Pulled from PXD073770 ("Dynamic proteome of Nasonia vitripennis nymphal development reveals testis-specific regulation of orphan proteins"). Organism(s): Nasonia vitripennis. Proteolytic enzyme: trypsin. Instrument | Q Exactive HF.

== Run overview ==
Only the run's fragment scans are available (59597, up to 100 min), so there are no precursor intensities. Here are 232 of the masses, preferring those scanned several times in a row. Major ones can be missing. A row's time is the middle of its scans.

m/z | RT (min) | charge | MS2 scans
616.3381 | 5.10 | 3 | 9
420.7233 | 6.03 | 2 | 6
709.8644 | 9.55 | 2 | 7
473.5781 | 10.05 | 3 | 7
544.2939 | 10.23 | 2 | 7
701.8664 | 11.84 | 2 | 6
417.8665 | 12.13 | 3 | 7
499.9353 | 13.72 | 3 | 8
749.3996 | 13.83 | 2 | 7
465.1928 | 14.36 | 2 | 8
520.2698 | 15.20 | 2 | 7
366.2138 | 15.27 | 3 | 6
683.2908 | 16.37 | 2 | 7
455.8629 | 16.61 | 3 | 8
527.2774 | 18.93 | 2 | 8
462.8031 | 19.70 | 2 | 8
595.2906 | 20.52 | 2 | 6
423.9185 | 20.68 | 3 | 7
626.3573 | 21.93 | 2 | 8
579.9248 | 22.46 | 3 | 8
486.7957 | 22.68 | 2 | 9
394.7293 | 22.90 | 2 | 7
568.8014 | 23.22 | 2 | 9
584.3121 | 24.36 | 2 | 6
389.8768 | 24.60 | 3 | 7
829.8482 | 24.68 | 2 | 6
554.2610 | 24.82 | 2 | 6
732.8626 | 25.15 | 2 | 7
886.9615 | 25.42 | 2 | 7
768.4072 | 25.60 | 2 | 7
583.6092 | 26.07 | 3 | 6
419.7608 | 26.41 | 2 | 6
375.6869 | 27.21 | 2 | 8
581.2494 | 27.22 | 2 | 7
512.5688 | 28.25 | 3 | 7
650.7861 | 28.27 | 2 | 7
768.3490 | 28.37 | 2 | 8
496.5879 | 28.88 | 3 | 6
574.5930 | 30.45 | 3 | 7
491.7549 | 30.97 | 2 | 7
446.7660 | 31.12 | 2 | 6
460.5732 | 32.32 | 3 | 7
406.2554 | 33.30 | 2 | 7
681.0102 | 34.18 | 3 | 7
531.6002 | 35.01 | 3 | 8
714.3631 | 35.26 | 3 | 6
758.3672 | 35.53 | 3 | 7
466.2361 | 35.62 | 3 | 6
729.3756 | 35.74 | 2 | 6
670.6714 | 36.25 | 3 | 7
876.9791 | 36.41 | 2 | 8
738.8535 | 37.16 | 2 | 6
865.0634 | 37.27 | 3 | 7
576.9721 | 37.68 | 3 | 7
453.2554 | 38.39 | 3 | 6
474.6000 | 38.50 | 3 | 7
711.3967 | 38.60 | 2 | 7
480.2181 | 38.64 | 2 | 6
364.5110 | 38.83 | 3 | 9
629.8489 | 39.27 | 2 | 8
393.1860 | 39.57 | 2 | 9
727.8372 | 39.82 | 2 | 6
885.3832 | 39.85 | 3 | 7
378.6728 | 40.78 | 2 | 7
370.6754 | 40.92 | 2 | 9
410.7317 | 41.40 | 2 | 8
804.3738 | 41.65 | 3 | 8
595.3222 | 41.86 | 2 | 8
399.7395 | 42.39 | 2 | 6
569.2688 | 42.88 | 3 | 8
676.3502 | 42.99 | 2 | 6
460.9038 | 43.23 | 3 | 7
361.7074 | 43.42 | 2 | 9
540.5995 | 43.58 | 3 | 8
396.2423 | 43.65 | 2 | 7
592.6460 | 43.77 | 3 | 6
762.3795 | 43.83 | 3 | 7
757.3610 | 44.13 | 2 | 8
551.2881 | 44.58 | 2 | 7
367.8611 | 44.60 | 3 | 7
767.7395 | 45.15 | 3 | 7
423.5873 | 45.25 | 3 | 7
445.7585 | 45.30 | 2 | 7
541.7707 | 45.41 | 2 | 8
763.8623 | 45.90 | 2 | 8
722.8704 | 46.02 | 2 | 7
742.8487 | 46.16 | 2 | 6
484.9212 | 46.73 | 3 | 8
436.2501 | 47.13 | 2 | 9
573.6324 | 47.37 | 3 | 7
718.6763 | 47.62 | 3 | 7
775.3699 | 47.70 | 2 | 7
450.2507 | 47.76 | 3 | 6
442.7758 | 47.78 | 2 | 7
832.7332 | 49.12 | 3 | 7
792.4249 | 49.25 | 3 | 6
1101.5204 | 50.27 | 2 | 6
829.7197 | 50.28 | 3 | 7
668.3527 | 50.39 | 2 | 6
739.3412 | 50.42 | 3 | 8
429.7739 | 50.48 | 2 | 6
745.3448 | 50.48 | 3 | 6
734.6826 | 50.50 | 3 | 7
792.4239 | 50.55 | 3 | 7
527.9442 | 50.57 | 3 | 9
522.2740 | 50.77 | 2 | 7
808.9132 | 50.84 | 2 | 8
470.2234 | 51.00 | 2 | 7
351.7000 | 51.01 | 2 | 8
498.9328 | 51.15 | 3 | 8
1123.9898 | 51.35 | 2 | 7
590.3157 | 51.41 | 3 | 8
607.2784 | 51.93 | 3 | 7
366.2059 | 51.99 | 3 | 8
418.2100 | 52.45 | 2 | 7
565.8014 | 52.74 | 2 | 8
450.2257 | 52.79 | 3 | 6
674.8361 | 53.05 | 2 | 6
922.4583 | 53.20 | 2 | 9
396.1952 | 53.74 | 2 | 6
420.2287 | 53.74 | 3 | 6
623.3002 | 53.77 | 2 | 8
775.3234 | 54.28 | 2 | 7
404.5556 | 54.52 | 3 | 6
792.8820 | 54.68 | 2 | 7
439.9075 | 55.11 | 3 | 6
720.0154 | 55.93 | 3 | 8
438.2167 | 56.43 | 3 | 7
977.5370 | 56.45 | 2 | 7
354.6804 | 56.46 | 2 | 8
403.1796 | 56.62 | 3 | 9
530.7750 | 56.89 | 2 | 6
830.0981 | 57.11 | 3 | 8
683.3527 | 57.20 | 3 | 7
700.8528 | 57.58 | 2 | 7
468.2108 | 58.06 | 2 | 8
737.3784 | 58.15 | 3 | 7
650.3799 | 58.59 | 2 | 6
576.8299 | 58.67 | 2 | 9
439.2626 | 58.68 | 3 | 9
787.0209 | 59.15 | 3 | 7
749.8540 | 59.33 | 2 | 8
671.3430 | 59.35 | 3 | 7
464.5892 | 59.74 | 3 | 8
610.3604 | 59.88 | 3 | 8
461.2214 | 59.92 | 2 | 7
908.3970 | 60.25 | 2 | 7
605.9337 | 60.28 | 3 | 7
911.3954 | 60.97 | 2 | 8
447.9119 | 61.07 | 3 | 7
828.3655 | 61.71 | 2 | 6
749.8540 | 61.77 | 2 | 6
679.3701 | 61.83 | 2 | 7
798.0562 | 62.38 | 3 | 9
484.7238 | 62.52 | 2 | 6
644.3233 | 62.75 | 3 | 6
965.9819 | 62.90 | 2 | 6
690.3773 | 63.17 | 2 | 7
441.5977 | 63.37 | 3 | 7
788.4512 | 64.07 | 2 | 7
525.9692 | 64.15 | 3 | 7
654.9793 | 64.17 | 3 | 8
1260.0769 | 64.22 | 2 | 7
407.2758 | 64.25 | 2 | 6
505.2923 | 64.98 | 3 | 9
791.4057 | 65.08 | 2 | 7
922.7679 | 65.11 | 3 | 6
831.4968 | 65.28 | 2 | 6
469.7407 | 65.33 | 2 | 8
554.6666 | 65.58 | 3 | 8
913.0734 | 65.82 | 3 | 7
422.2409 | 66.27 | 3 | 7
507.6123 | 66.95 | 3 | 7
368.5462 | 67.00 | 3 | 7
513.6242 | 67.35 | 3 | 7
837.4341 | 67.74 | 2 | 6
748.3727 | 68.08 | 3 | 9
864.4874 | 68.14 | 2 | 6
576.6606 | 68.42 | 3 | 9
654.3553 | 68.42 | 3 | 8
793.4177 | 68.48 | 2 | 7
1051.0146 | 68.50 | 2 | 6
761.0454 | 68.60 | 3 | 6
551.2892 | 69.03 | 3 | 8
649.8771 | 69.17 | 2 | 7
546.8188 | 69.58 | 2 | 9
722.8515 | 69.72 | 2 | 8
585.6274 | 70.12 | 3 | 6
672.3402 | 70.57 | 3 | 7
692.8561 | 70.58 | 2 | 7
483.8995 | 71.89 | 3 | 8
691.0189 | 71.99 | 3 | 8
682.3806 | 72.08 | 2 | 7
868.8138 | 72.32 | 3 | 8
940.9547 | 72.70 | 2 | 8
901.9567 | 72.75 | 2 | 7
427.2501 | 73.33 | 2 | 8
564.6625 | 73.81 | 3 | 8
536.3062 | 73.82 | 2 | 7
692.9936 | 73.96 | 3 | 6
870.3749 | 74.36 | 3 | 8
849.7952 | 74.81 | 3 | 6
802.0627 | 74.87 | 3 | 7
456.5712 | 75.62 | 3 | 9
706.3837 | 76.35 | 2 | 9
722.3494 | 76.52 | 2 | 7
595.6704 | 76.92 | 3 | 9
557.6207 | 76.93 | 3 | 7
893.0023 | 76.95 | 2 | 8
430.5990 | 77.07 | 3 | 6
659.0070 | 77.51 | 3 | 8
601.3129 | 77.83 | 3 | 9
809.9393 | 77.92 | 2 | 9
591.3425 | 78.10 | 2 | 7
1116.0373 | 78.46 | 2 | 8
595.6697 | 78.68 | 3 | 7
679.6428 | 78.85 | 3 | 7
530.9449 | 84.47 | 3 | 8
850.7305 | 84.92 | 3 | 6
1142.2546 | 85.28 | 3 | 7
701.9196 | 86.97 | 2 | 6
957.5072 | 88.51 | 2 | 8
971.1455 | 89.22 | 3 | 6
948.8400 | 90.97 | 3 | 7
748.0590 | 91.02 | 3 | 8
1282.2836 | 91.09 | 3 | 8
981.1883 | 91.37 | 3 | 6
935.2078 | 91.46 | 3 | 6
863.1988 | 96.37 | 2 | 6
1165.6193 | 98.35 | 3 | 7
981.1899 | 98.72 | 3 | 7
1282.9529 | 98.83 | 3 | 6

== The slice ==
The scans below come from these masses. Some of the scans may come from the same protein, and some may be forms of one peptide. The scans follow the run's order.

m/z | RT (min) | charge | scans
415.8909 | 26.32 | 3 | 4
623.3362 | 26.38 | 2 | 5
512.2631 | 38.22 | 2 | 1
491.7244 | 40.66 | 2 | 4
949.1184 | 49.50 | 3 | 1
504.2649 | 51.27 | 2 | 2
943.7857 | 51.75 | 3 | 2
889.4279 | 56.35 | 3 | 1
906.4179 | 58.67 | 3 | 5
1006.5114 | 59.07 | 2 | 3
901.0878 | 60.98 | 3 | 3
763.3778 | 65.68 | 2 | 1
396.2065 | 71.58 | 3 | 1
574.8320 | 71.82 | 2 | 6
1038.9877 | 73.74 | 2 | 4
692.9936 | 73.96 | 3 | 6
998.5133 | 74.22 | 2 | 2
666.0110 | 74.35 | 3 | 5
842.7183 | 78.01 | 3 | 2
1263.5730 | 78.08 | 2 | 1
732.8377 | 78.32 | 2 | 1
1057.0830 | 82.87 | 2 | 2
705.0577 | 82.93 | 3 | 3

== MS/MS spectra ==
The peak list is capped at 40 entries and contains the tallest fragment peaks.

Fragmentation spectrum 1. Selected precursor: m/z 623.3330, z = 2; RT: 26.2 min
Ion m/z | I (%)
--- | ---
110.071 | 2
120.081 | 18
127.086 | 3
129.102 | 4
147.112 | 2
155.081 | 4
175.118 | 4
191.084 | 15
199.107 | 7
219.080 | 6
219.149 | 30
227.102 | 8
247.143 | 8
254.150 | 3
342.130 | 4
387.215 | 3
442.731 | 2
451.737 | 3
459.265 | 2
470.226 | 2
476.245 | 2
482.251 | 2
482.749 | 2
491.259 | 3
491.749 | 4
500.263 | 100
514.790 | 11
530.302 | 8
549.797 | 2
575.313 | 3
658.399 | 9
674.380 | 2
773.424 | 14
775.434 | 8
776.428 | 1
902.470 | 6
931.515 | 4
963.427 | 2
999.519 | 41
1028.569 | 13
Top candidate: FVPEDKANGLR
Certainty: almost certain, 99%
Competing matches: -
Explained peaks: 175.118 -> y1, 459.265 -> y4, 530.302 -> y5, 658.399 -> y6, 773.424 -> y7, 387.215 -> y7 2+, 902.470 -> y8, 451.737 -> y8 2+, 999.519 -> y9, 500.263 -> y9 2+, 549.797 -> y10 2+, 247.143 -> b2, 442.731 -> y8-H2O 2+, 491.259 -> y9-H2O 2+, 491.749 -> y9-NH3 2+, 219.149 -> a2, 199.107 -> int. PE-CO, 227.102 -> int. PE, 342.130 -> int. PED, 470.226 -> int. PEDK, 120.081 -> Imm-F
Looks chimeric with: M[Oxidation]APGVTVVNSQK, 2+, precursor 623.83. Ions: 147.112 -> y1, 219.080 -> b2, 476.245 -> y4, 575.313 -> y5, 674.380 -> y6, 931.515 -> y9, 1028.569 -> y10

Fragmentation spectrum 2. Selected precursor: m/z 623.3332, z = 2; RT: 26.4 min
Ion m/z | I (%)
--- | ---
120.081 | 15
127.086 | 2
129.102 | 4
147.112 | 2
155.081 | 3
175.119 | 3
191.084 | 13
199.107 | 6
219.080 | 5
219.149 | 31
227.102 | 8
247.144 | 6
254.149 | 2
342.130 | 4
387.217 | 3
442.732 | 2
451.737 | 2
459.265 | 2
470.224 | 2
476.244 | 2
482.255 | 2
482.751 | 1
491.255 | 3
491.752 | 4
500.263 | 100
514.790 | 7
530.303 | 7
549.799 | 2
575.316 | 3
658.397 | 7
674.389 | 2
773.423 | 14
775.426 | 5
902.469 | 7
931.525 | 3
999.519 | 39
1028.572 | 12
The same precursor as scan 1 and at about the same time. Recurring here: scan 1's y6, y7, y7 2+, y8, y8 2+, y9, y9 2+ and y10 2+.
Top candidate: FVPEDKANGLR
Certainty: almost certain, 99%
Competing matches: -
Explained peaks: 175.119 -> y1, 459.265 -> y4, 530.303 -> y5, 658.397 -> y6, 773.423 -> y7, 387.217 -> y7 2+, 902.469 -> y8, 451.737 -> y8 2+, 999.519 -> y9, 500.263 -> y9 2+, 549.799 -> y10 2+, 247.144 -> b2, 442.732 -> y8-H2O 2+, 491.255 -> y9-H2O 2+, 491.752 -> y9-NH3 2+, 219.149 -> a2, 199.107 -> int. PE-CO, 227.102 -> int. PE, 342.130 -> int. PED, 470.224 -> int. PEDK, 120.081 -> Imm-F
Looks chimeric with: M[Oxidation]APGVTVVNSQK, 2+, precursor 623.83. Ions: 147.112 -> y1, 219.080 -> b2, 476.244 -> y4, 575.316 -> y5, 775.426 -> y7, 931.525 -> y9, 1028.572 -> y10

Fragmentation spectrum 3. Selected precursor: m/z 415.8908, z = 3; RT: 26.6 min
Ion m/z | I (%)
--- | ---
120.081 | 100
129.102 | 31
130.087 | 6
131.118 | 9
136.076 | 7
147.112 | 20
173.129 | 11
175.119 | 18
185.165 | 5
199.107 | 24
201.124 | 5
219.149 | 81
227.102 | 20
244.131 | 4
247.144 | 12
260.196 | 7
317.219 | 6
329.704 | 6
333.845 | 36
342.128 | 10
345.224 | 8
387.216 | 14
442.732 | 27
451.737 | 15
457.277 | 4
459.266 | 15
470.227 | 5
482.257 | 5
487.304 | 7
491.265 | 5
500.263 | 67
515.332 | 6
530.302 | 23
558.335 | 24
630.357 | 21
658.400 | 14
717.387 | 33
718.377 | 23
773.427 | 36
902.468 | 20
Same neutral mass as scan 1, at another charge and at about the same time. Recurring here: that scan's y4, y5, y6, y7, y7 2+, y8, y8 2+ and y9 2+.
Top candidate: FVPEDKANGLR
Certainty: almost certain, 99%
Competing matches: -
Explained peaks: 175.119 -> y1, 345.224 -> y3, 459.266 -> y4, 530.302 -> y5, 658.400 -> y6, 329.704 -> y6 2+, 773.427 -> y7, 387.216 -> y7 2+, 902.468 -> y8, 451.737 -> y8 2+, 500.263 -> y9 2+, 333.845 -> y9 3+, 247.144 -> b2, 442.732 -> y8-H2O 2+, 219.149 -> a2, 199.107 -> int. PE-CO, 227.102 -> int. PE, 244.131 -> int. DK, 342.128 -> int. PED, 470.227 -> int. PEDK, 120.081 -> Imm-F

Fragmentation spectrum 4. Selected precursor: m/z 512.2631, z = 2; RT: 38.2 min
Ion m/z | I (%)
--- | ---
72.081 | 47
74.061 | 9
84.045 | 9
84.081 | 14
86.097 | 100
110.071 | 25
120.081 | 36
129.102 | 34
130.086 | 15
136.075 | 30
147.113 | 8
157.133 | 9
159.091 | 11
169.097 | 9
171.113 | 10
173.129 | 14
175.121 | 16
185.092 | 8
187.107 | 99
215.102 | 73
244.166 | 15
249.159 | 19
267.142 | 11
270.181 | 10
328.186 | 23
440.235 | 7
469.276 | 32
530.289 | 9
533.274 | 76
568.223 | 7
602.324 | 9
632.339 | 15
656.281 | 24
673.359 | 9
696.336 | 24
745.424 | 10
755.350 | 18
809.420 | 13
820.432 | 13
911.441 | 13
Top candidate: DVLYPAM[Oxidation]AK
Certainty: almost certain, 99%
Competing matches: -
Explained peaks: 147.113 -> y1, 533.274 -> y5, 267.142 -> y5 2+, 696.336 -> y6, 809.420 -> y7, 215.102 -> b2, 328.186 -> b3, 129.102 -> y1-H2O, 130.086 -> y1-NH3, 469.276 -> y5-CH4SO, 632.339 -> y6-CH4SO, 745.424 -> y7-CH4SO, 187.107 -> a2, 169.097 -> int. PA, 72.081 -> Imm-V, 84.081 -> Imm-K-NH3, 86.097 -> Imm-L/I, 136.075 -> Imm-Y
Looks chimeric with: IGVVTC[Carbamidomethyl]YGR, 2+, precursor 512.77. Ions: 171.113 -> b2, 270.181 -> b3, 656.281 -> y5, 755.350 -> y6, 911.441 -> y8

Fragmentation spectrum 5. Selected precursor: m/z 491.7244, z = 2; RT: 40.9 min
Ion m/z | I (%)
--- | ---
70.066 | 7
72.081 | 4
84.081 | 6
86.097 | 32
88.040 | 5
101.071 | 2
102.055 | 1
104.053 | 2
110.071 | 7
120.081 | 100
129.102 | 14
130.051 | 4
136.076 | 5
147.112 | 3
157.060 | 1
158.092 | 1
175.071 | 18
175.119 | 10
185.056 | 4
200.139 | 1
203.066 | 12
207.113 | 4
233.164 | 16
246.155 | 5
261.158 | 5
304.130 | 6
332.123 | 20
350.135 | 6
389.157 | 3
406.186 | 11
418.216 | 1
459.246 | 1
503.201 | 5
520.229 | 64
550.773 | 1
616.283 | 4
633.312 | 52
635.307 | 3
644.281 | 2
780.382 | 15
Top candidate: DSFLNC[Carbamidomethyl]AR
Certainty: almost certain, 99%
Competing matches: -
Explained peaks: 175.119 -> y1, 246.155 -> y2, 406.186 -> y3, 520.229 -> y4, 633.312 -> y5, 780.382 -> y6, 203.066 -> b2, 350.135 -> b3, 158.092 -> y1-NH3, 389.157 -> y3-NH3, 503.201 -> y4-NH3, 616.283 -> y5-NH3, 185.056 -> b2-H2O, 332.123 -> b3-H2O, 88.040 -> a1, 175.071 -> a2, 233.164 -> int. FL-CO, 261.158 -> int. FL, 86.097 -> Imm-L/I, 120.081 -> Imm-F

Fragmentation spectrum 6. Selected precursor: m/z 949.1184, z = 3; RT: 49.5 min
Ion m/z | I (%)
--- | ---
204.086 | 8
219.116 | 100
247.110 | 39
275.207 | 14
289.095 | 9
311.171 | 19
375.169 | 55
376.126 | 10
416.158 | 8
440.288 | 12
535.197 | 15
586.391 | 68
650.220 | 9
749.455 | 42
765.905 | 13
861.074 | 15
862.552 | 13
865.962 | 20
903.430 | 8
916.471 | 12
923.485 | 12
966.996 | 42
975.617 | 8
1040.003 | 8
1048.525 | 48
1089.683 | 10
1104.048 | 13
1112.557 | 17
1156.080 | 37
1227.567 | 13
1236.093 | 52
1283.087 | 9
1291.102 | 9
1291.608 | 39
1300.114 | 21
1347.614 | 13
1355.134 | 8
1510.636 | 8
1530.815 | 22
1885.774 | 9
Top candidate: M[Oxidation]VQC[Carbamidomethyl]SQYSDSISC[Carbamidomethyl]GHNIIYPTLKK
Certainty: almost certain, 99%
Competing matches: -
Explained peaks: 275.207 -> y2, 586.391 -> y5, 749.455 -> y6, 862.552 -> y7, 975.617 -> y8, 1089.683 -> y9, 1530.815 -> y13, 765.905 -> y13 2+, 865.962 -> y15 2+, 923.485 -> y16 2+, 966.996 -> y17 2+, 1048.525 -> y18 2+, 1112.557 -> y19 2+, 1156.080 -> y20 2+, 1236.093 -> y21 2+, 1300.114 -> y22 2+, 247.110 -> b2, 375.169 -> b3, 535.197 -> b4, 1040.003 -> y18-NH3 2+, 1104.048 -> y19-NH3 2+, 1227.567 -> y21-NH3 2+, 1291.102 -> y22-H2O 2+, 1291.608 -> y22-NH3 2+, 311.171 -> b3-CH4SO, 219.116 -> a2, 289.095 -> int. QC[Carbamidomethyl], 376.126 -> int. QC[Carbamidomethyl]S, 440.288 -> int. PTLK

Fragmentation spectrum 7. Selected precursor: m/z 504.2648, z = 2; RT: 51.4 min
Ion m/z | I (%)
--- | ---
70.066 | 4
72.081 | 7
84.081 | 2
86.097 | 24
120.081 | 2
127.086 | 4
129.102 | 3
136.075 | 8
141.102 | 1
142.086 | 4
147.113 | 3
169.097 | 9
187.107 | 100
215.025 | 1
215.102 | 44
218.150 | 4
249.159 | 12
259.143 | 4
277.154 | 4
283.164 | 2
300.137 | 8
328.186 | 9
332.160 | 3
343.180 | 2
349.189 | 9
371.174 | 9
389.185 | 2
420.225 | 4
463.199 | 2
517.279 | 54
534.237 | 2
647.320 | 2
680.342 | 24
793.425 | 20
Compared with scan 4, this peptide measures about 16.00 Da lighter. Recurring here: that scan's b2, b3 and y1. Moved by the same mass, divided by the ion's charge: scan 4's y5 to 517.279, y5 2+ to 259.143, y6 to 680.342, y7 to 793.425.
Top candidate: DVLYPAMAK
Certainty: almost certain, 99%
Competing matches: -
Explained peaks: 147.113 -> y1, 218.150 -> y2, 349.189 -> y3, 420.225 -> y4, 517.279 -> y5, 259.143 -> y5 2+, 680.342 -> y6, 793.425 -> y7, 215.102 -> b2, 328.186 -> b3, 129.102 -> y1-H2O, 332.160 -> y3-NH3, 187.107 -> a2, 141.102 -> int. PA-CO, 169.097 -> int. PA, 249.159 -> int. LY-CO, 277.154 -> int. LY, 300.137 -> int. PAM, 371.174 -> int. PAMA, 463.199 -> int. YPAM, 70.066 -> Imm-P, 72.081 -> Imm-V, 84.081 -> Imm-K-NH3, 86.097 -> Imm-L/I, 136.075 -> Imm-Y

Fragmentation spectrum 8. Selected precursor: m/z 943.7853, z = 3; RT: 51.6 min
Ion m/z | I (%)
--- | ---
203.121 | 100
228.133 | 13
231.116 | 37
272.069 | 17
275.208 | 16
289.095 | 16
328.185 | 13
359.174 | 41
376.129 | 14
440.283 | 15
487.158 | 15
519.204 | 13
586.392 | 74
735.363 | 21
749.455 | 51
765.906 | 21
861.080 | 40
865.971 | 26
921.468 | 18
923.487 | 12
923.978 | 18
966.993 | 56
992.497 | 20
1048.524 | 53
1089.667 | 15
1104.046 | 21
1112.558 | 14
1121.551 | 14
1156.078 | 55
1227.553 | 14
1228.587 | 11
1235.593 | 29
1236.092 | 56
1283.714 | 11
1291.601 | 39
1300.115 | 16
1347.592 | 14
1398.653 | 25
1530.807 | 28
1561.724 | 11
Relative to scan 6, this peptide measures about 16.00 Da lighter. The peaks in common include that scan's y15 2+, y16 2+, y17 2+, y18 2+, y19 2+, y20 2+, y21 2+ and y22 2+. Shifted by that mass: scan 6's b2 to 231.116, b3 to 359.174, b4 to 519.204.
Top candidate: MVQC[Carbamidomethyl]SQYSDSISC[Carbamidomethyl]GHNIIYPTLKK
Certainty: almost certain, 99%
Competing matches: -
Explained peaks: 275.208 -> y2, 586.392 -> y5, 749.455 -> y6, 1089.667 -> y9, 1530.807 -> y13, 765.906 -> y13 2+, 865.971 -> y15 2+, 923.487 -> y16 2+, 966.993 -> y17 2+, 1048.524 -> y18 2+, 1112.558 -> y19 2+, 1156.078 -> y20 2+, 1236.092 -> y21 2+, 1300.115 -> y22 2+, 231.116 -> b2, 359.174 -> b3, 519.204 -> b4, 1104.046 -> y19-NH3 2+, 1291.601 -> y22-NH3 2+, 203.121 -> a2, 228.133 -> int. VQ, 289.095 -> int. QC[Carbamidomethyl], 376.129 -> int. QC[Carbamidomethyl]S, 440.283 -> int. PTLK

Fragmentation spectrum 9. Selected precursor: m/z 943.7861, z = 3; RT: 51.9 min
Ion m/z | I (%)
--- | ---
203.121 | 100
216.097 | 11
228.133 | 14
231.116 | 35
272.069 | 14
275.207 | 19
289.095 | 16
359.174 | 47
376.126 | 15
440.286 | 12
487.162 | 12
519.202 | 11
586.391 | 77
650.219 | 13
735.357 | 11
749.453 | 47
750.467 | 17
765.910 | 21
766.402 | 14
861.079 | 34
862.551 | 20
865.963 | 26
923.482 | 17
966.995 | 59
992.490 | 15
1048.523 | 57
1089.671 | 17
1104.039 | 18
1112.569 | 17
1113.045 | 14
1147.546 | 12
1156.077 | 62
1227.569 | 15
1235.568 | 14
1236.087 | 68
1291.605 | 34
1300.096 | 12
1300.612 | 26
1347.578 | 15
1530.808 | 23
The same precursor as scan 8 and at about the same time. Recurring here: scan 8's y15 2+, y16 2+, y17 2+, y18 2+, y19 2+, y20 2+, y21 2+ and y22 2+.
Top candidate: MVQC[Carbamidomethyl]SQYSDSISC[Carbamidomethyl]GHNIIYPTLKK
Certainty: almost certain, 99%
Competing matches: -
Explained peaks: 275.207 -> y2, 586.391 -> y5, 749.453 -> y6, 862.551 -> y7, 1089.671 -> y9, 1530.808 -> y13, 765.910 -> y13 2+, 865.963 -> y15 2+, 923.482 -> y16 2+, 966.995 -> y17 2+, 1048.523 -> y18 2+, 1112.569 -> y19 2+, 1156.077 -> y20 2+, 1236.087 -> y21 2+, 1300.096 -> y22 2+, 231.116 -> b2, 359.174 -> b3, 519.202 -> b4, 1104.039 -> y19-NH3 2+, 1147.546 -> y20-NH3 2+, 1227.569 -> y21-NH3 2+, 1291.605 -> y22-NH3 2+, 203.121 -> a2, 216.097 -> int. SQ, 228.133 -> int. VQ, 289.095 -> int. QC[Carbamidomethyl], 376.126 -> int. QC[Carbamidomethyl]S, 440.286 -> int. PTLK

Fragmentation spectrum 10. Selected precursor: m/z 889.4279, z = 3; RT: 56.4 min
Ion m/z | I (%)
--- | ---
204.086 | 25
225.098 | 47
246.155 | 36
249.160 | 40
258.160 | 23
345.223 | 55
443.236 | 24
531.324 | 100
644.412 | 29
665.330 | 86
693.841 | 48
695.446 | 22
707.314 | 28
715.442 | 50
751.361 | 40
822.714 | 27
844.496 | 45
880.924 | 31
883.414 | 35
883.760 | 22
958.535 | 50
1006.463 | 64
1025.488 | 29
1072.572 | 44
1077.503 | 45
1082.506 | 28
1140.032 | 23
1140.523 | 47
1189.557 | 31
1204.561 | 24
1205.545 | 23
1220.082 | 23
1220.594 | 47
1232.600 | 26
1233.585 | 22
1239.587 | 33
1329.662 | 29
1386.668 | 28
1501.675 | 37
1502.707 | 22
Top candidate: none found
Some peaks fit a peptide that may have been co-isolated: LYDGPC[Carbamidomethyl]NNEAISVVAR, 2+, precursor 889.43. Ions: 246.155 -> y2, 345.223 -> y3, 531.324 -> y5, 644.412 -> y6, 715.442 -> y7, 958.535 -> y9, 1072.572 -> y10, 1232.600 -> y11, 1329.662 -> y12

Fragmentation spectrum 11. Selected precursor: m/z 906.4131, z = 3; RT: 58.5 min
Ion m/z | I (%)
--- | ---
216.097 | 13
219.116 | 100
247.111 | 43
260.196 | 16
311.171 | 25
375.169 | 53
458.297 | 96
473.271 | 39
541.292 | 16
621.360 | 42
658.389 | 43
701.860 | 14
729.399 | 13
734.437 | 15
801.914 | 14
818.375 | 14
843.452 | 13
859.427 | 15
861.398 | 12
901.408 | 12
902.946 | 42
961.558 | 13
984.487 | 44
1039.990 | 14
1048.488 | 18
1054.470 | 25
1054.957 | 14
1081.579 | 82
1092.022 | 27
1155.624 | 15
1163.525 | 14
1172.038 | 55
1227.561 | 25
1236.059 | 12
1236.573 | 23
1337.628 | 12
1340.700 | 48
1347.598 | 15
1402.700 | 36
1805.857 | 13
Against scan 6, the neutral mass is about 128.12 Da lighter. Recurring here: that scan's b2 and b3. Shifted by that mass, divided by the ion's charge: that scan's y7 to 734.437 (y6 here), y13 to 1402.700 (y12 here), y13 2+ to 701.860 (y12 2+ here), y15 2+ to 801.914 (y14 2+ here), y16 2+ to 859.427 (y15 2+ here).
Top candidate: M[Oxidation]VQC[Carbamidomethyl]SQYSDSISC[Carbamidomethyl]GHNIIYPTLK
Certainty: almost certain, 99%
Competing matches: -
Explained peaks: 260.196 -> y2, 458.297 -> y4, 621.360 -> y5, 734.437 -> y6, 1402.700 -> y12, 701.860 -> y12 2+, 801.914 -> y14 2+, 859.427 -> y15 2+, 902.946 -> y16 2+, 984.487 -> y17 2+, 1092.022 -> y19 2+, 1172.038 -> y20 2+, 1236.059 -> y21 2+, 247.111 -> b2, 375.169 -> b3, 1039.990 -> y18-NH3 2+, 1163.525 -> y20-NH3 2+, 1227.561 -> y21-NH3 2+, 311.171 -> b3-CH4SO, 219.116 -> a2, 216.097 -> int. SQ

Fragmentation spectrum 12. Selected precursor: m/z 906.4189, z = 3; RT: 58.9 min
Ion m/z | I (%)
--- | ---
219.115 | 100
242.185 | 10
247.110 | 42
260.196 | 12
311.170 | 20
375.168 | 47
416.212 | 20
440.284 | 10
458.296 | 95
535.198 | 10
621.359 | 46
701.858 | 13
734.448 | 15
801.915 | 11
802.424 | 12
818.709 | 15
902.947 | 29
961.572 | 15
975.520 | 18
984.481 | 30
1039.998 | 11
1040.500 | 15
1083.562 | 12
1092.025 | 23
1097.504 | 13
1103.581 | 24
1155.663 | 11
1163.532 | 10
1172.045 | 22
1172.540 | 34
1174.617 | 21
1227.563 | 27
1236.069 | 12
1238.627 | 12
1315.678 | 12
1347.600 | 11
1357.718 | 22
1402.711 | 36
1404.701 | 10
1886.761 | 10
Same precursor as scan 11 and at about the same time. Recurring here: that scan's y12, y12 2+, y14 2+, y16 2+, y17 2+, y19 2+, y20 2+ and y21 2+.
Top candidate: M[Oxidation]VQC[Carbamidomethyl]SQYSDSISC[Carbamidomethyl]GHNIIYPTLK
Certainty: almost certain, 99%
Competing matches: -
Explained peaks: 260.196 -> y2, 458.296 -> y4, 621.359 -> y5, 734.448 -> y6, 961.572 -> y8, 1315.678 -> y11, 1402.711 -> y12, 701.858 -> y12 2+, 801.915 -> y14 2+, 902.947 -> y16 2+, 984.481 -> y17 2+, 1092.025 -> y19 2+, 1172.045 -> y20 2+, 1236.069 -> y21 2+, 247.110 -> b2, 375.168 -> b3, 535.198 -> b4, 242.185 -> y2-H2O, 440.284 -> y4-H2O, 1039.998 -> y18-NH3 2+, 1163.532 -> y20-NH3 2+, 1227.563 -> y21-NH3 2+, 311.170 -> b3-CH4SO, 219.115 -> a2, 802.424 -> y14 2+ isotope, 1040.500 -> y18-NH3 2+ isotope, 1172.540 -> y20 2+ isotope

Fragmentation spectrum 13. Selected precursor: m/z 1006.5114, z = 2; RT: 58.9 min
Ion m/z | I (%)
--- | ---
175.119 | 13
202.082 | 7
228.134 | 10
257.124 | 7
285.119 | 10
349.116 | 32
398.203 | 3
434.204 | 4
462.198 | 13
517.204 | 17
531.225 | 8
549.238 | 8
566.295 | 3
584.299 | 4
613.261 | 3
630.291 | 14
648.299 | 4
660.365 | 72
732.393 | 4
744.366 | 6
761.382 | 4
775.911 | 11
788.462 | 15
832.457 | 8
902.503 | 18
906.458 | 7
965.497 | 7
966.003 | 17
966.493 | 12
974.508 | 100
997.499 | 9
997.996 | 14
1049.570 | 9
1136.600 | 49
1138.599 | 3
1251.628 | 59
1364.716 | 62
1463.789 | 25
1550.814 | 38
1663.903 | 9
Top candidate: SNM[Oxidation]LSVIDSFNKPSTSLR
Certainty: almost certain, 99%
Competing matches: -
Explained peaks: 175.119 -> y1, 660.365 -> y6, 788.462 -> y7, 902.503 -> y8, 1049.570 -> y9, 1136.600 -> y10, 1251.628 -> y11, 1364.716 -> y12, 1463.789 -> y13, 732.393 -> y13 2+, 1550.814 -> y14, 775.911 -> y14 2+, 1663.903 -> y15, 832.457 -> y15 2+, 202.082 -> b2, 349.116 -> b3, 462.198 -> b4, 549.238 -> b5, 648.299 -> b6, 761.382 -> b7, 285.119 -> b3-CH4SO, 398.203 -> b4-CH4SO, 531.225 -> b5-H2O, 584.299 -> b6-CH4SO, 630.291 -> b6-H2O, 744.366 -> b7-NH3, 434.204 -> a4, 974.508 -> prec-CH4SO 2+, 997.499 -> prec-H2O 2+, 997.996 -> prec-NH3 2+

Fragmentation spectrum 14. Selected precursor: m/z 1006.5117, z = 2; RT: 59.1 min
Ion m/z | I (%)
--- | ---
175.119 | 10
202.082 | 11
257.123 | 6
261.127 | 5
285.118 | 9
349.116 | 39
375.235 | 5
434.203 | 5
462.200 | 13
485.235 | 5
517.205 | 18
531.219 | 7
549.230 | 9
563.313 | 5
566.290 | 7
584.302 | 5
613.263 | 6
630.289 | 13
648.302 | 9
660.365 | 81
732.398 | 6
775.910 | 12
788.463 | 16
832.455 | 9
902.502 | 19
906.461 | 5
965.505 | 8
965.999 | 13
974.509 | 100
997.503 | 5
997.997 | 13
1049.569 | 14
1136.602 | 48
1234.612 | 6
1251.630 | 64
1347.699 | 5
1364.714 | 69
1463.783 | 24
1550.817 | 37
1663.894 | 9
Same precursor as scan 13 and at about the same time. Recurring here: scan 13's y11, y12, y13, y13 2+, y14, y14 2+, y15 and y15 2+.
Top candidate: SNM[Oxidation]LSVIDSFNKPSTSLR
Certainty: almost certain, 99%
Competing matches: -
Explained peaks: 175.119 -> y1, 375.235 -> y3, 563.313 -> y5, 660.365 -> y6, 788.463 -> y7, 902.502 -> y8, 1049.569 -> y9, 1136.602 -> y10, 1251.630 -> y11, 1364.714 -> y12, 1463.783 -> y13, 732.398 -> y13 2+, 1550.817 -> y14, 775.910 -> y14 2+, 1663.894 -> y15, 832.455 -> y15 2+, 202.082 -> b2, 349.116 -> b3, 462.200 -> b4, 549.230 -> b5, 648.302 -> b6, 1234.612 -> y11-NH3, 1347.699 -> y12-NH3, 285.118 -> b3-CH4SO, 485.235 -> b5-CH4SO, 531.219 -> b5-H2O, 584.302 -> b6-CH4SO, 630.289 -> b6-H2O, 434.203 -> a4, 974.509 -> prec-CH4SO 2+, 997.503 -> prec-H2O 2+, 997.997 -> prec-NH3 2+, 261.127 -> int. M[Oxidation]L

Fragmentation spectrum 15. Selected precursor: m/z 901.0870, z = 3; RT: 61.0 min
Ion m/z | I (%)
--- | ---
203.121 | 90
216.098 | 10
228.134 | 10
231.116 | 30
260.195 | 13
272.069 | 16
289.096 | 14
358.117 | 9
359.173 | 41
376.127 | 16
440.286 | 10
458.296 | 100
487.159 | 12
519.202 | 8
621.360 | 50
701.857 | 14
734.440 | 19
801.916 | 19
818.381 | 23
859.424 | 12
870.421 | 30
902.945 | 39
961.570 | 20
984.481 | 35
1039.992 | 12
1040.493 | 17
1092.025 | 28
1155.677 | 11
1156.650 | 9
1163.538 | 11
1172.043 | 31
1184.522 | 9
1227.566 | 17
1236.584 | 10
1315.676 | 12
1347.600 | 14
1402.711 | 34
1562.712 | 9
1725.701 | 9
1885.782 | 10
Compared with scan 11, the neutral mass is about 15.98 Da lighter. Shared peaks include that scan's y12, y12 2+, y14 2+, y15 2+, y16 2+, y17 2+, y19 2+ and y20 2+.
Top candidate: MVQC[Carbamidomethyl]SQYSDSISC[Carbamidomethyl]GHNIIYPTLK
Certainty: almost certain, 99%
Competing matches: -
Explained peaks: 260.195 -> y2, 458.296 -> y4, 621.360 -> y5, 734.440 -> y6, 961.570 -> y8, 1315.676 -> y11, 1402.711 -> y12, 701.857 -> y12 2+, 801.916 -> y14 2+, 859.424 -> y15 2+, 902.945 -> y16 2+, 984.481 -> y17 2+, 1092.025 -> y19 2+, 1172.043 -> y20 2+, 231.116 -> b2, 359.173 -> b3, 519.202 -> b4, 440.286 -> y4-H2O, 1039.992 -> y18-NH3 2+, 1163.538 -> y20-NH3 2+, 1227.566 -> y21-NH3 2+, 203.121 -> a2, 216.098 -> int. SQ, 228.134 -> int. VQ, 289.096 -> int. QC[Carbamidomethyl], 358.117 -> int. QC[Carbamidomethyl]S-H2O, 376.127 -> int. QC[Carbamidomethyl]S, 1040.493 -> y18-NH3 2+ isotope

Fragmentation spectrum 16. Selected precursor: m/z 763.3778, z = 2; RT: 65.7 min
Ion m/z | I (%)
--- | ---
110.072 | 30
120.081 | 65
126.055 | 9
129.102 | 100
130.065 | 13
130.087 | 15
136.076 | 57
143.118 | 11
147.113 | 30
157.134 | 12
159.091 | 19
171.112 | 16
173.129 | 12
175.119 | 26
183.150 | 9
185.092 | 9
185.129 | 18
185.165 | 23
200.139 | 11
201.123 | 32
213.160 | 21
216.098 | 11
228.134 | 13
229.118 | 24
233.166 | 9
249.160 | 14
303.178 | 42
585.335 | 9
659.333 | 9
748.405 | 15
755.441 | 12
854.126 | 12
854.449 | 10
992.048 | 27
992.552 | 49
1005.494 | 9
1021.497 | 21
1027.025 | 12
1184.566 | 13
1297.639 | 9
Top candidate: EVLYDSASLLQC[Carbamidomethyl]K
Certainty: highly likely, 90%
Competing matches: -
Explained peaks: 147.113 -> y1, 748.405 -> y6, 1021.497 -> y9, 1184.566 -> y10, 1297.639 -> y11, 229.118 -> b2, 129.102 -> y1-H2O, 130.087 -> y1-NH3, 201.123 -> a2, 136.076 -> Imm-Y

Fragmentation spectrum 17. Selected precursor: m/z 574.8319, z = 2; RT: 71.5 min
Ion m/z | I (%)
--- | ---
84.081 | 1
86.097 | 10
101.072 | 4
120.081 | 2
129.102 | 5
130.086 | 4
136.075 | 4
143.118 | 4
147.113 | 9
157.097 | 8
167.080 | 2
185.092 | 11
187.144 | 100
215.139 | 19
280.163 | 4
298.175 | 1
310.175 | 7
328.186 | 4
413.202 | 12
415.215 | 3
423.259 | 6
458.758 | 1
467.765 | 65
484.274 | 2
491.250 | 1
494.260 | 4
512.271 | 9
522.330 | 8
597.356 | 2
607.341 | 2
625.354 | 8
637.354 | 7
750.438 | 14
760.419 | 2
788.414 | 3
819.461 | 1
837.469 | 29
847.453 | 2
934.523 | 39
Top candidate: TLPSIDVLYK
Certainty: almost certain, 99%
Competing matches: -
Explained peaks: 147.113 -> y1, 310.175 -> y2, 423.259 -> y3, 522.330 -> y4, 637.354 -> y5, 750.438 -> y6, 837.469 -> y7, 934.523 -> y8, 467.765 -> y8 2+, 215.139 -> b2, 129.102 -> y1-H2O, 130.086 -> y1-NH3, 819.461 -> y7-H2O, 458.758 -> y8-H2O 2+, 187.144 -> a2, 157.097 -> int. PS-CO, 167.080 -> int. PS-H2O, 185.092 -> int. PS, 280.163 -> int. LPS-H2O, 298.175 -> int. LPS, 328.186 -> int. IDV, 413.202 -> int. PSID, 415.215 -> int. SIDV, 491.250 -> int. DVLY, 512.271 -> int. PSIDV, 625.354 -> int. PSIDVL, 84.081 -> Imm-K-NH3, 86.097 -> Imm-L/I, 136.075 -> Imm-Y

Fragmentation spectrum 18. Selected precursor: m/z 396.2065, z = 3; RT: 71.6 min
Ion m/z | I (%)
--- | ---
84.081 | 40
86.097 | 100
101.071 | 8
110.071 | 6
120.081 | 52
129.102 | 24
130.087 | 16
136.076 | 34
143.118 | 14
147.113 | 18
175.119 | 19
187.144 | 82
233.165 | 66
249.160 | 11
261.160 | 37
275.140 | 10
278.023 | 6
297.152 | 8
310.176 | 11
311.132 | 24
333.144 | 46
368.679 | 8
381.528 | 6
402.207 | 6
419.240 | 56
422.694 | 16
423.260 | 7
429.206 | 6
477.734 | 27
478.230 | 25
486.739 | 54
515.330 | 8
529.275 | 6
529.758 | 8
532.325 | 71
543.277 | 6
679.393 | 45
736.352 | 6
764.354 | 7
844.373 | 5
Relative to scan 17, this peptide measures about 37.95 Da heavier. The peaks in common include that scan's y1, y2 and y3. Moved by the same mass, divided by the ion's charge: scan 17's y8 2+ to 486.739.
Top candidate: TLPSIDVLYK and a calcium ion in place of two protons (+37.947 Da), position not fixed by the fragments
Certainty: highly likely, 90%
Competing matches: -
Explained peaks: 147.113 -> y1, 310.176 -> y2, 423.260 -> y3, 486.739 -> y8 2+, 543.277 -> y9 2+, 764.354 -> b7, 129.102 -> y1-H2O, 130.087 -> y1-NH3, 429.206 -> y7-H2O 2+, 477.734 -> y8-H2O 2+, 478.230 -> y8-NH3 2+, 187.144 -> a2, 736.352 -> a7, 84.081 -> Imm-K-NH3, 86.097 -> Imm-L/I, 136.076 -> Imm-Y

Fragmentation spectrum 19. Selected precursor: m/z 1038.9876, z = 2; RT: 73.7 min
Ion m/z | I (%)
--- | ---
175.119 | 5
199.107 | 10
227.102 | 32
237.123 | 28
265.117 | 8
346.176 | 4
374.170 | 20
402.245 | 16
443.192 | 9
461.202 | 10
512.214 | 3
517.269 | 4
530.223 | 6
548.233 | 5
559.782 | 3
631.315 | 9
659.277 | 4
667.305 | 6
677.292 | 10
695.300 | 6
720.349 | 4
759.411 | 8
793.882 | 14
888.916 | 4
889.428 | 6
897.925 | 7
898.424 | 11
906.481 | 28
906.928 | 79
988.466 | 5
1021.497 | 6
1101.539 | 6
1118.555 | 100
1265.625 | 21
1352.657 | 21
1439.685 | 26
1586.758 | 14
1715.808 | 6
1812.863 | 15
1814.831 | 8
Top candidate: TYPEFSSFPDFKNDLNR
Certainty: almost certain, 99%
Competing matches: -
Explained peaks: 175.119 -> y1, 402.245 -> y3, 517.269 -> y4, 631.315 -> y5, 759.411 -> y6, 906.481 -> y7, 1021.497 -> y8, 1118.555 -> y9, 559.782 -> y9 2+, 1265.625 -> y10, 1352.657 -> y11, 1439.685 -> y12, 720.349 -> y12 2+, 1586.758 -> y13, 793.882 -> y13 2+, 1715.808 -> y14, 1812.863 -> y15, 906.928 -> y15 2+, 988.466 -> y16 2+, 265.117 -> b2, 1101.539 -> y9-NH3, 897.925 -> y15-H2O 2+, 898.424 -> y15-NH3 2+, 237.123 -> a2, 199.107 -> int. PE-CO, 227.102 -> int. PE, 374.170 -> int. PEF, 461.202 -> int. PEFS, 548.233 -> int. PEFSS, 695.300 -> int. PEFSSF

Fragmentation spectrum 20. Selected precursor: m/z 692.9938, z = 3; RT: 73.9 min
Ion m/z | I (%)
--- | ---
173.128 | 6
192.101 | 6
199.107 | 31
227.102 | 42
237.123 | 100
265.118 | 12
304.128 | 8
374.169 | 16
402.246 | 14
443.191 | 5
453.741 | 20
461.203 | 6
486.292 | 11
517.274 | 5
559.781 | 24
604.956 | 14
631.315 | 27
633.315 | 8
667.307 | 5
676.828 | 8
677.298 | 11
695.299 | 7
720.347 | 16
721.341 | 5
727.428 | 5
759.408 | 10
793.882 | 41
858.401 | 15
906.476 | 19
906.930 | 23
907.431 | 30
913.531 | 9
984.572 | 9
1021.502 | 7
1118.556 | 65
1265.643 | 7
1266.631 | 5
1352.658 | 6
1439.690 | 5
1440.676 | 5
The same neutral mass as scan 19, in a different charge state and at about the same time. The peaks in common include scan 19's y8, y9, y9 2+, y11, y12, y12 2+, y13 2+ and y15 2+.
Top candidate: TYPEFSSFPDFKNDLNR
Certainty: almost certain, 99%
Competing matches: -
Explained peaks: 402.246 -> y3, 517.274 -> y4, 631.315 -> y5, 759.408 -> y6, 906.476 -> y7, 453.741 -> y7 2+, 1021.502 -> y8, 1118.556 -> y9, 559.781 -> y9 2+, 633.315 -> y10 2+, 1352.658 -> y11, 676.828 -> y11 2+, 1439.690 -> y12, 720.347 -> y12 2+, 793.882 -> y13 2+, 858.401 -> y14 2+, 906.930 -> y15 2+, 604.956 -> y15 3+, 265.118 -> b2, 237.123 -> a2, 199.107 -> int. PE-CO, 227.102 -> int. PE, 374.169 -> int. PEF, 461.203 -> int. PEFS, 695.299 -> int. PEFSSF, 907.431 -> y15 2+ isotope

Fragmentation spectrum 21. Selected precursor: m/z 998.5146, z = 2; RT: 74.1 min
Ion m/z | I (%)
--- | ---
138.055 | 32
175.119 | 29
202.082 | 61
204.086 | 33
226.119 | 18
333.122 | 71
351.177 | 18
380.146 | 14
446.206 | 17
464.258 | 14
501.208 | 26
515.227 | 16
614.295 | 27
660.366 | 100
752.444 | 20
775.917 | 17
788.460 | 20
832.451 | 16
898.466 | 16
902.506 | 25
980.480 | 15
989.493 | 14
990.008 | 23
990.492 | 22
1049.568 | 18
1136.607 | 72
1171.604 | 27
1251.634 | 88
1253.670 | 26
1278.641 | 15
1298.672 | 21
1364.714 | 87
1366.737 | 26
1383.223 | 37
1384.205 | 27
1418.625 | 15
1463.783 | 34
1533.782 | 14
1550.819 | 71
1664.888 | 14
Compared with scan 13, this peptide measures about 15.99 Da lighter. The peaks in common include scan 13's y9, y10, y11, y12, y13, y14, y14 2+ and y15 2+. Moved by the same mass: that scan's b3 to 333.122, b4 to 446.206.
Top candidate: SNMLSVIDSFNKPSTSLR
Certainty: almost certain, 99%
Competing matches: -
Explained peaks: 175.119 -> y1, 660.366 -> y6, 788.460 -> y7, 902.506 -> y8, 1049.568 -> y9, 1136.607 -> y10, 1251.634 -> y11, 1364.714 -> y12, 1463.783 -> y13, 1550.819 -> y14, 775.917 -> y14 2+, 832.451 -> y15 2+, 202.082 -> b2, 333.122 -> b3, 446.206 -> b4, 1533.782 -> y14-NH3, 515.227 -> b5-H2O, 614.295 -> b6-H2O

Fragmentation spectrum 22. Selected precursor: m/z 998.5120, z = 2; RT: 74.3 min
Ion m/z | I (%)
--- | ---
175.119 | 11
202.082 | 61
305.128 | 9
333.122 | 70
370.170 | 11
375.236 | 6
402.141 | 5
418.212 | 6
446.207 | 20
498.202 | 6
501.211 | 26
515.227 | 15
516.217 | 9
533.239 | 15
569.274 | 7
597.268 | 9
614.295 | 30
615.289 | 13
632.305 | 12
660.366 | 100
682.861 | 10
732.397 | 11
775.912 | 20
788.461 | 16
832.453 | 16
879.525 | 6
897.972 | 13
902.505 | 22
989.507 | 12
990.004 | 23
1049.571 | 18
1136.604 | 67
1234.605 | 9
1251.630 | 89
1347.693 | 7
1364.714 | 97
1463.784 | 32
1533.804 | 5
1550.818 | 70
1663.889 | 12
Same precursor as scan 21 and at about the same time. The peaks in common include scan 21's y9, y10, y11, y12, y13, y14, y14 2+ and y15 2+.
Top candidate: SNMLSVIDSFNKPSTSLR
Certainty: almost certain, 99%
Competing matches: -
Explained peaks: 175.119 -> y1, 375.236 -> y3, 660.366 -> y6, 788.461 -> y7, 902.505 -> y8, 1049.571 -> y9, 1136.604 -> y10, 1251.630 -> y11, 1364.714 -> y12, 682.861 -> y12 2+, 1463.784 -> y13, 732.397 -> y13 2+, 1550.818 -> y14, 775.912 -> y14 2+, 1663.889 -> y15, 832.453 -> y15 2+, 897.972 -> y16 2+, 202.082 -> b2, 333.122 -> b3, 446.207 -> b4, 533.239 -> b5, 632.305 -> b6, 1234.605 -> y11-NH3, 1347.693 -> y12-NH3, 515.227 -> b5-H2O, 516.217 -> b5-NH3, 614.295 -> b6-H2O, 305.128 -> a3, 418.212 -> a4, 989.507 -> prec-H2O 2+, 990.004 -> prec-NH3 2+

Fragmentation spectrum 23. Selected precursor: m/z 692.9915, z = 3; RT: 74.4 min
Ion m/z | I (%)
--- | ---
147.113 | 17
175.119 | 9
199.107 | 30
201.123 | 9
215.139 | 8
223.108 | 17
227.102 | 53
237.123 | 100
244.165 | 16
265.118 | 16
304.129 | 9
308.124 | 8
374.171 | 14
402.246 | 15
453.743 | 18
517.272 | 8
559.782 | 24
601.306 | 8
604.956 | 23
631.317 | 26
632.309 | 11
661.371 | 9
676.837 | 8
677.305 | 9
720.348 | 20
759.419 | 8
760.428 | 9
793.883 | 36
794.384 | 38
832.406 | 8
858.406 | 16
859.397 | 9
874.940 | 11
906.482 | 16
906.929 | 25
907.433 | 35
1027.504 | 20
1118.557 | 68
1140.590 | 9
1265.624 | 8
The same precursor as scan 20. Shared peaks include that scan's y9, y9 2+, y11 2+, y12 2+, y13 2+, y14 2+, y15 2+ and y15 3+.
Top candidate: TYPEFSSFPDFKNDLNR
Certainty: almost certain, 99%
Competing matches: -
Explained peaks: 175.119 -> y1, 402.246 -> y3, 517.272 -> y4, 631.317 -> y5, 906.482 -> y7, 453.743 -> y7 2+, 1118.557 -> y9, 559.782 -> y9 2+, 1265.624 -> y10, 676.837 -> y11 2+, 720.348 -> y12 2+, 793.883 -> y13 2+, 858.406 -> y14 2+, 906.929 -> y15 2+, 604.956 -> y15 3+, 265.118 -> b2, 237.123 -> a2, 199.107 -> int. PE-CO, 227.102 -> int. PE, 374.171 -> int. PEF, 794.384 -> y13 2+ isotope, 907.433 -> y15 2+ isotope

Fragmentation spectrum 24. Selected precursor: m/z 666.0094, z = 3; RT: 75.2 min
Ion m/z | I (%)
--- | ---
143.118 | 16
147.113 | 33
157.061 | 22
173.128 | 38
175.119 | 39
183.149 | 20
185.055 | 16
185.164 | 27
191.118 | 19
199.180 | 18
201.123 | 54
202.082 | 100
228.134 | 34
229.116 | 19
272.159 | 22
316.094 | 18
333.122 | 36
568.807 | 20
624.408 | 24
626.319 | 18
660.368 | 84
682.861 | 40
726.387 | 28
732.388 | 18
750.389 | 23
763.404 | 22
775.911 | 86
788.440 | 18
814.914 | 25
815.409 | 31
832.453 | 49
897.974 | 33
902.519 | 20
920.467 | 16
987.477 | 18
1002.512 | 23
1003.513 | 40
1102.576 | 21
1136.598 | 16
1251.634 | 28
Same neutral mass as scan 22, at another charge. The peaks in common include scan 22's y6, y10, y11, y12 2+, y13 2+, y14 2+, y15 2+ and y16 2+.
Top candidate: SNMLSVIDSFNKPSTSLR
Certainty: almost certain, 99%
Competing matches: -
Explained peaks: 175.119 -> y1, 660.368 -> y6, 1136.598 -> y10, 568.807 -> y10 2+, 1251.634 -> y11, 626.319 -> y11 2+, 682.861 -> y12 2+, 732.388 -> y13 2+, 775.911 -> y14 2+, 832.453 -> y15 2+, 897.974 -> y16 2+, 202.082 -> b2, 333.122 -> b3, 185.055 -> b2-NH3, 316.094 -> b3-NH3, 173.128 -> int. LS-CO, 201.123 -> int. LS, 229.116 -> int. ID

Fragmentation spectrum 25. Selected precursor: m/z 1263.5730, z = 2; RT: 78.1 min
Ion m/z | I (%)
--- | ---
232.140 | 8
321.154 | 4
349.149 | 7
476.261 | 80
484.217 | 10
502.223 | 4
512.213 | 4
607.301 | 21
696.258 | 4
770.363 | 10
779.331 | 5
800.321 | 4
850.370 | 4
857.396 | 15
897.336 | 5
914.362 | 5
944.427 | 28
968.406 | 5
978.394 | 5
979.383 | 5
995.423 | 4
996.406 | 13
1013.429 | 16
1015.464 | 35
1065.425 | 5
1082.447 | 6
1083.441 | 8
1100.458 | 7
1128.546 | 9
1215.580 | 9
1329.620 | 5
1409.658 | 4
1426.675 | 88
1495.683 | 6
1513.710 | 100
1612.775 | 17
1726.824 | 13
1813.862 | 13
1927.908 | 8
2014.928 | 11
Top candidate: YAGGYSNSNVSPNSLASSYMPFGR
Certainty: almost certain, 99%
Competing matches: -
Explained peaks: 232.140 -> y2, 476.261 -> y4, 607.301 -> y5, 770.363 -> y6, 857.396 -> y7, 944.427 -> y8, 1015.464 -> y9, 1128.546 -> y10, 1215.580 -> y11, 1329.620 -> y12, 1426.675 -> y13, 1513.710 -> y14, 1612.775 -> y15, 1726.824 -> y16, 1813.862 -> y17, 1927.908 -> y18, 2014.928 -> y19, 349.149 -> b4, 512.213 -> b5, 800.321 -> b8, 914.362 -> b9, 1013.429 -> b10, 1100.458 -> b11, 1409.658 -> y13-NH3, 696.258 -> b7-NH3, 897.336 -> b9-NH3, 995.423 -> b10-H2O, 996.406 -> b10-NH3, 1082.447 -> b11-H2O, 1083.441 -> b11-NH3, 321.154 -> a4, 484.217 -> a5

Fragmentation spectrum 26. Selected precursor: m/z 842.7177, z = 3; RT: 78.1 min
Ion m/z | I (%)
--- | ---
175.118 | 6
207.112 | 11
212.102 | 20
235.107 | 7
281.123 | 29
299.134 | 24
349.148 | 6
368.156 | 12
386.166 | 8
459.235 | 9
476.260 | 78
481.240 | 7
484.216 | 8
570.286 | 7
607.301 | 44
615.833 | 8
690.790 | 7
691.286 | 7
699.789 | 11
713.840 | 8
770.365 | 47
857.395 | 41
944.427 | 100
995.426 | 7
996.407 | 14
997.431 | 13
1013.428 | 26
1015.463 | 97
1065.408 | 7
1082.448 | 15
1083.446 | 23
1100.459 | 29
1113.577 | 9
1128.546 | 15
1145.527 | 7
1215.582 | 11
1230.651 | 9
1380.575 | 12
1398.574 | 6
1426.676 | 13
The same neutral mass as scan 25, at another charge and at about the same time. Shared peaks include scan 25's y5, y6, y7, y8, y9, y10, y11 and y13.
Top candidate: YAGGYSNSNVSPNSLASSYMPFGR
Certainty: almost certain, 99%
Competing matches: -
Explained peaks: 175.118 -> y1, 476.260 -> y4, 607.301 -> y5, 770.365 -> y6, 857.395 -> y7, 944.427 -> y8, 1015.463 -> y9, 1128.546 -> y10, 1215.582 -> y11, 1426.676 -> y13, 713.840 -> y13 2+, 235.107 -> b2, 349.148 -> b4, 1013.428 -> b10, 1100.459 -> b11, 459.235 -> y4-NH3, 995.426 -> b10-H2O, 996.407 -> b10-NH3, 1082.448 -> b11-H2O, 1380.575 -> b14-H2O, 207.112 -> a2, 212.102 -> int. PN, 281.123 -> int. SPN-H2O, 299.134 -> int. SPN, 386.166 -> int. SPNS, 570.286 -> int. PNSLAS

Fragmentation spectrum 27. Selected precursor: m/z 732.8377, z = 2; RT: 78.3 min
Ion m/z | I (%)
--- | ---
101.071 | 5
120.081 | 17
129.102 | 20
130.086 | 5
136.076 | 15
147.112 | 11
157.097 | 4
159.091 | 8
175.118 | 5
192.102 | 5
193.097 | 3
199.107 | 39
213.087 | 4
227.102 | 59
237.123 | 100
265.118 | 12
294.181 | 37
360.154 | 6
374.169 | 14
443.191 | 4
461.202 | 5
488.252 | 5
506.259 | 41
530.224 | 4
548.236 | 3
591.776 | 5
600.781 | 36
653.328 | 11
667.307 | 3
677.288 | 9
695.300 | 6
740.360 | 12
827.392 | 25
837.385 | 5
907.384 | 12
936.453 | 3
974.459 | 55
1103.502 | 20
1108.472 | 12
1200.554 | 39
Relative to scan 23, this peptide measures about 612.29 Da lighter. The peaks in common include scan 23's b2. Moved by the same mass, divided by the ion's charge: scan 23's y9 to 506.259 (y4 here), y10 to 653.328 (y5 here), y15 2+ to 600.781 (y10 2+ here).
Top candidate: TYPEFSSFPDFK
Certainty: almost certain, 99%
Competing matches: -
Explained peaks: 147.112 -> y1, 294.181 -> y2, 506.259 -> y4, 653.328 -> y5, 740.360 -> y6, 827.392 -> y7, 974.459 -> y8, 1103.502 -> y9, 1200.554 -> y10, 600.781 -> y10 2+, 265.118 -> b2, 129.102 -> y1-H2O, 130.086 -> y1-NH3, 488.252 -> y4-H2O, 591.776 -> y10-H2O 2+, 237.123 -> a2, 199.107 -> int. PE-CO, 213.087 -> int. PD, 227.102 -> int. PE, 360.154 -> int. FPD, 374.169 -> int. PEF, 461.202 -> int. PEFS, 548.236 -> int. PEFSS, 695.300 -> int. PEFSSF, 120.081 -> Imm-F, 136.076 -> Imm-Y

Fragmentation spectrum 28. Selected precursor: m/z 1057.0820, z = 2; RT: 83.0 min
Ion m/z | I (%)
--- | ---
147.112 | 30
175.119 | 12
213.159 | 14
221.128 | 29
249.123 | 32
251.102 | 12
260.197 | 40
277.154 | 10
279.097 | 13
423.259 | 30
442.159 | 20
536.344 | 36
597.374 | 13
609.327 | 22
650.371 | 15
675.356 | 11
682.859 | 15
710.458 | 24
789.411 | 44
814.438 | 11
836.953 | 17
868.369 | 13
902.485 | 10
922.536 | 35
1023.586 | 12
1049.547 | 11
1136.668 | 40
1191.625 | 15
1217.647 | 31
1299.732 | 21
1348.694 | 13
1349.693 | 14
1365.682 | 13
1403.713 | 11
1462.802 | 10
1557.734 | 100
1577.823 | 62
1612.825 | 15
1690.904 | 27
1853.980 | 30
Top candidate: VLIDRLPDTLYYDLYIK
Certainty: almost certain, 99%
Competing matches: -
Explained peaks: 147.112 -> y1, 260.197 -> y2, 423.259 -> y3, 536.344 -> y4, 814.438 -> y6, 1191.625 -> y9, 1403.713 -> y11, 836.953 -> y13 2+, 213.159 -> b2, 597.374 -> b5, 710.458 -> b6, 922.536 -> b8, 1023.586 -> b9, 1136.668 -> b10, 1299.732 -> b11, 650.371 -> b11 2+, 1462.802 -> b12, 1577.823 -> b13, 789.411 -> b13 2+, 1690.904 -> b14, 1853.980 -> b15, 251.102 -> int. YD-CO, 277.154 -> int. LY, 279.097 -> int. YD, 442.159 -> int. YYD

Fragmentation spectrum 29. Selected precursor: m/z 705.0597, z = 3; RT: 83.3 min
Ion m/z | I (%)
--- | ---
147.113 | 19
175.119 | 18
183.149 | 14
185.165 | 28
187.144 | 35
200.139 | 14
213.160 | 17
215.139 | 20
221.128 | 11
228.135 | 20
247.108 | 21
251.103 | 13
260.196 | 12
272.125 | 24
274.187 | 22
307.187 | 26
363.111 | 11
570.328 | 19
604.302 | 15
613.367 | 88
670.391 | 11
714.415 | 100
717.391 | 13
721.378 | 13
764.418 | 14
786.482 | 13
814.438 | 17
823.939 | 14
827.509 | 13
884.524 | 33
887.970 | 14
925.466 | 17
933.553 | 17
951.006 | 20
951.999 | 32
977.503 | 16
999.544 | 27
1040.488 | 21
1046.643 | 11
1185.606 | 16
Same neutral mass as scan 28, in a different charge state and at about the same time. Recurring here: scan 28's b2, y1, y2 and y6.
Top candidate: VLIDRLPDTLYYDLYIK
Certainty: highly likely, 90%
Competing matches: -
Explained peaks: 147.113 -> y1, 260.196 -> y2, 814.438 -> y6, 977.503 -> y7, 951.006 -> y15 2+, 213.160 -> b2, 185.165 -> a2

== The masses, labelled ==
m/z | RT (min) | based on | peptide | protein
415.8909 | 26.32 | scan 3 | FVPEDKANGLR | Uncharacterized protein (A0A7M7Q3P4)
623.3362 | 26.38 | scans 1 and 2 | FVPEDKANGLR | Uncharacterized protein (A0A7M7Q3P4)
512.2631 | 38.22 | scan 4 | DVLYPAM[Oxidation]AK | Uncharacterized protein (A0A7M7Q3P4)
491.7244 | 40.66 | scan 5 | DSFLNC[Carbamidomethyl]AR | Uncharacterized protein (A0A7M7Q3P4)
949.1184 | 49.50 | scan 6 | M[Oxidation]VQC[Carbamidomethyl]SQYSDSISC[Carbamidomethyl]GHNIIYPTLKK | Uncharacterized protein (A0A7M7Q3P4)
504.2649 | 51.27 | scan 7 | DVLYPAMAK | Uncharacterized protein (A0A7M7Q3P4)
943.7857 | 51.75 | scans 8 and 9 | MVQC[Carbamidomethyl]SQYSDSISC[Carbamidomethyl]GHNIIYPTLKK | Uncharacterized protein (A0A7M7Q3P4)
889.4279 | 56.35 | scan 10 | unknown | -
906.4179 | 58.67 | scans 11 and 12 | M[Oxidation]VQC[Carbamidomethyl]SQYSDSISC[Carbamidomethyl]GHNIIYPTLK | Uncharacterized protein (A0A7M7Q3P4)
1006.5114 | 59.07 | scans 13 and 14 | SNM[Oxidation]LSVIDSFNKPSTSLR | Uncharacterized protein (A0A7M7Q3P4)
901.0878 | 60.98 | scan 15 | MVQC[Carbamidomethyl]SQYSDSISC[Carbamidomethyl]GHNIIYPTLK | Uncharacterized protein (A0A7M7Q3P4)
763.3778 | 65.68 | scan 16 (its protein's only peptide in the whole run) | EVLYDSASLLQC[Carbamidomethyl]K | Uncharacterized protein (A0A7M7PZD6) (rests on one peptide)
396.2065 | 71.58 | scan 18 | TLPSIDVLYK with a calcium ion in place of two protons (+37.947 Da) (unlocalised) | Uncharacterized protein (A0A7M7Q3P4)
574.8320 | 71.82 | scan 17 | TLPSIDVLYK | Uncharacterized protein (A0A7M7Q3P4)
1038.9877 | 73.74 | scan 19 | TYPEFSSFPDFKNDLNR | Uncharacterized protein (A0A7M7Q3P4)
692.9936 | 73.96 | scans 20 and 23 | TYPEFSSFPDFKNDLNR | Uncharacterized protein (A0A7M7Q3P4)
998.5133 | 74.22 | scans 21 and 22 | SNMLSVIDSFNKPSTSLR | Uncharacterized protein (A0A7M7Q3P4)
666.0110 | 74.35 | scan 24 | SNMLSVIDSFNKPSTSLR | Uncharacterized protein (A0A7M7Q3P4)
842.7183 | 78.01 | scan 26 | YAGGYSNSNVSPNSLASSYMPFGR | Uncharacterized protein (A0A7M7Q3P4)
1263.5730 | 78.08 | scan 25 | YAGGYSNSNVSPNSLASSYMPFGR | Uncharacterized protein (A0A7M7Q3P4)
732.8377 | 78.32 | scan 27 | TYPEFSSFPDFK | Uncharacterized protein (A0A7M7Q3P4)
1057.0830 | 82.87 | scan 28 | VLIDRLPDTLYYDLYIK | Uncharacterized protein (A0A7M7Q3P4)
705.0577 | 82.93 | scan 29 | VLIDRLPDTLYYDLYIK | Uncharacterized protein (A0A7M7Q3P4)

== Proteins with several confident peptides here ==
- Scans 1, 2, 3, 4, 5, 6, 7, 8, 9, 11, 12, 13, 14, 15, 17, 18, 19, 20, 21, 22, 23, 24, 25, 26, 27, 28 and 29: 11 peptides of Uncharacterized protein (A0A7M7Q3P4). These scans cover residues 1186-1237, 1244-1305 and 1358-1381 of its 2013 residues.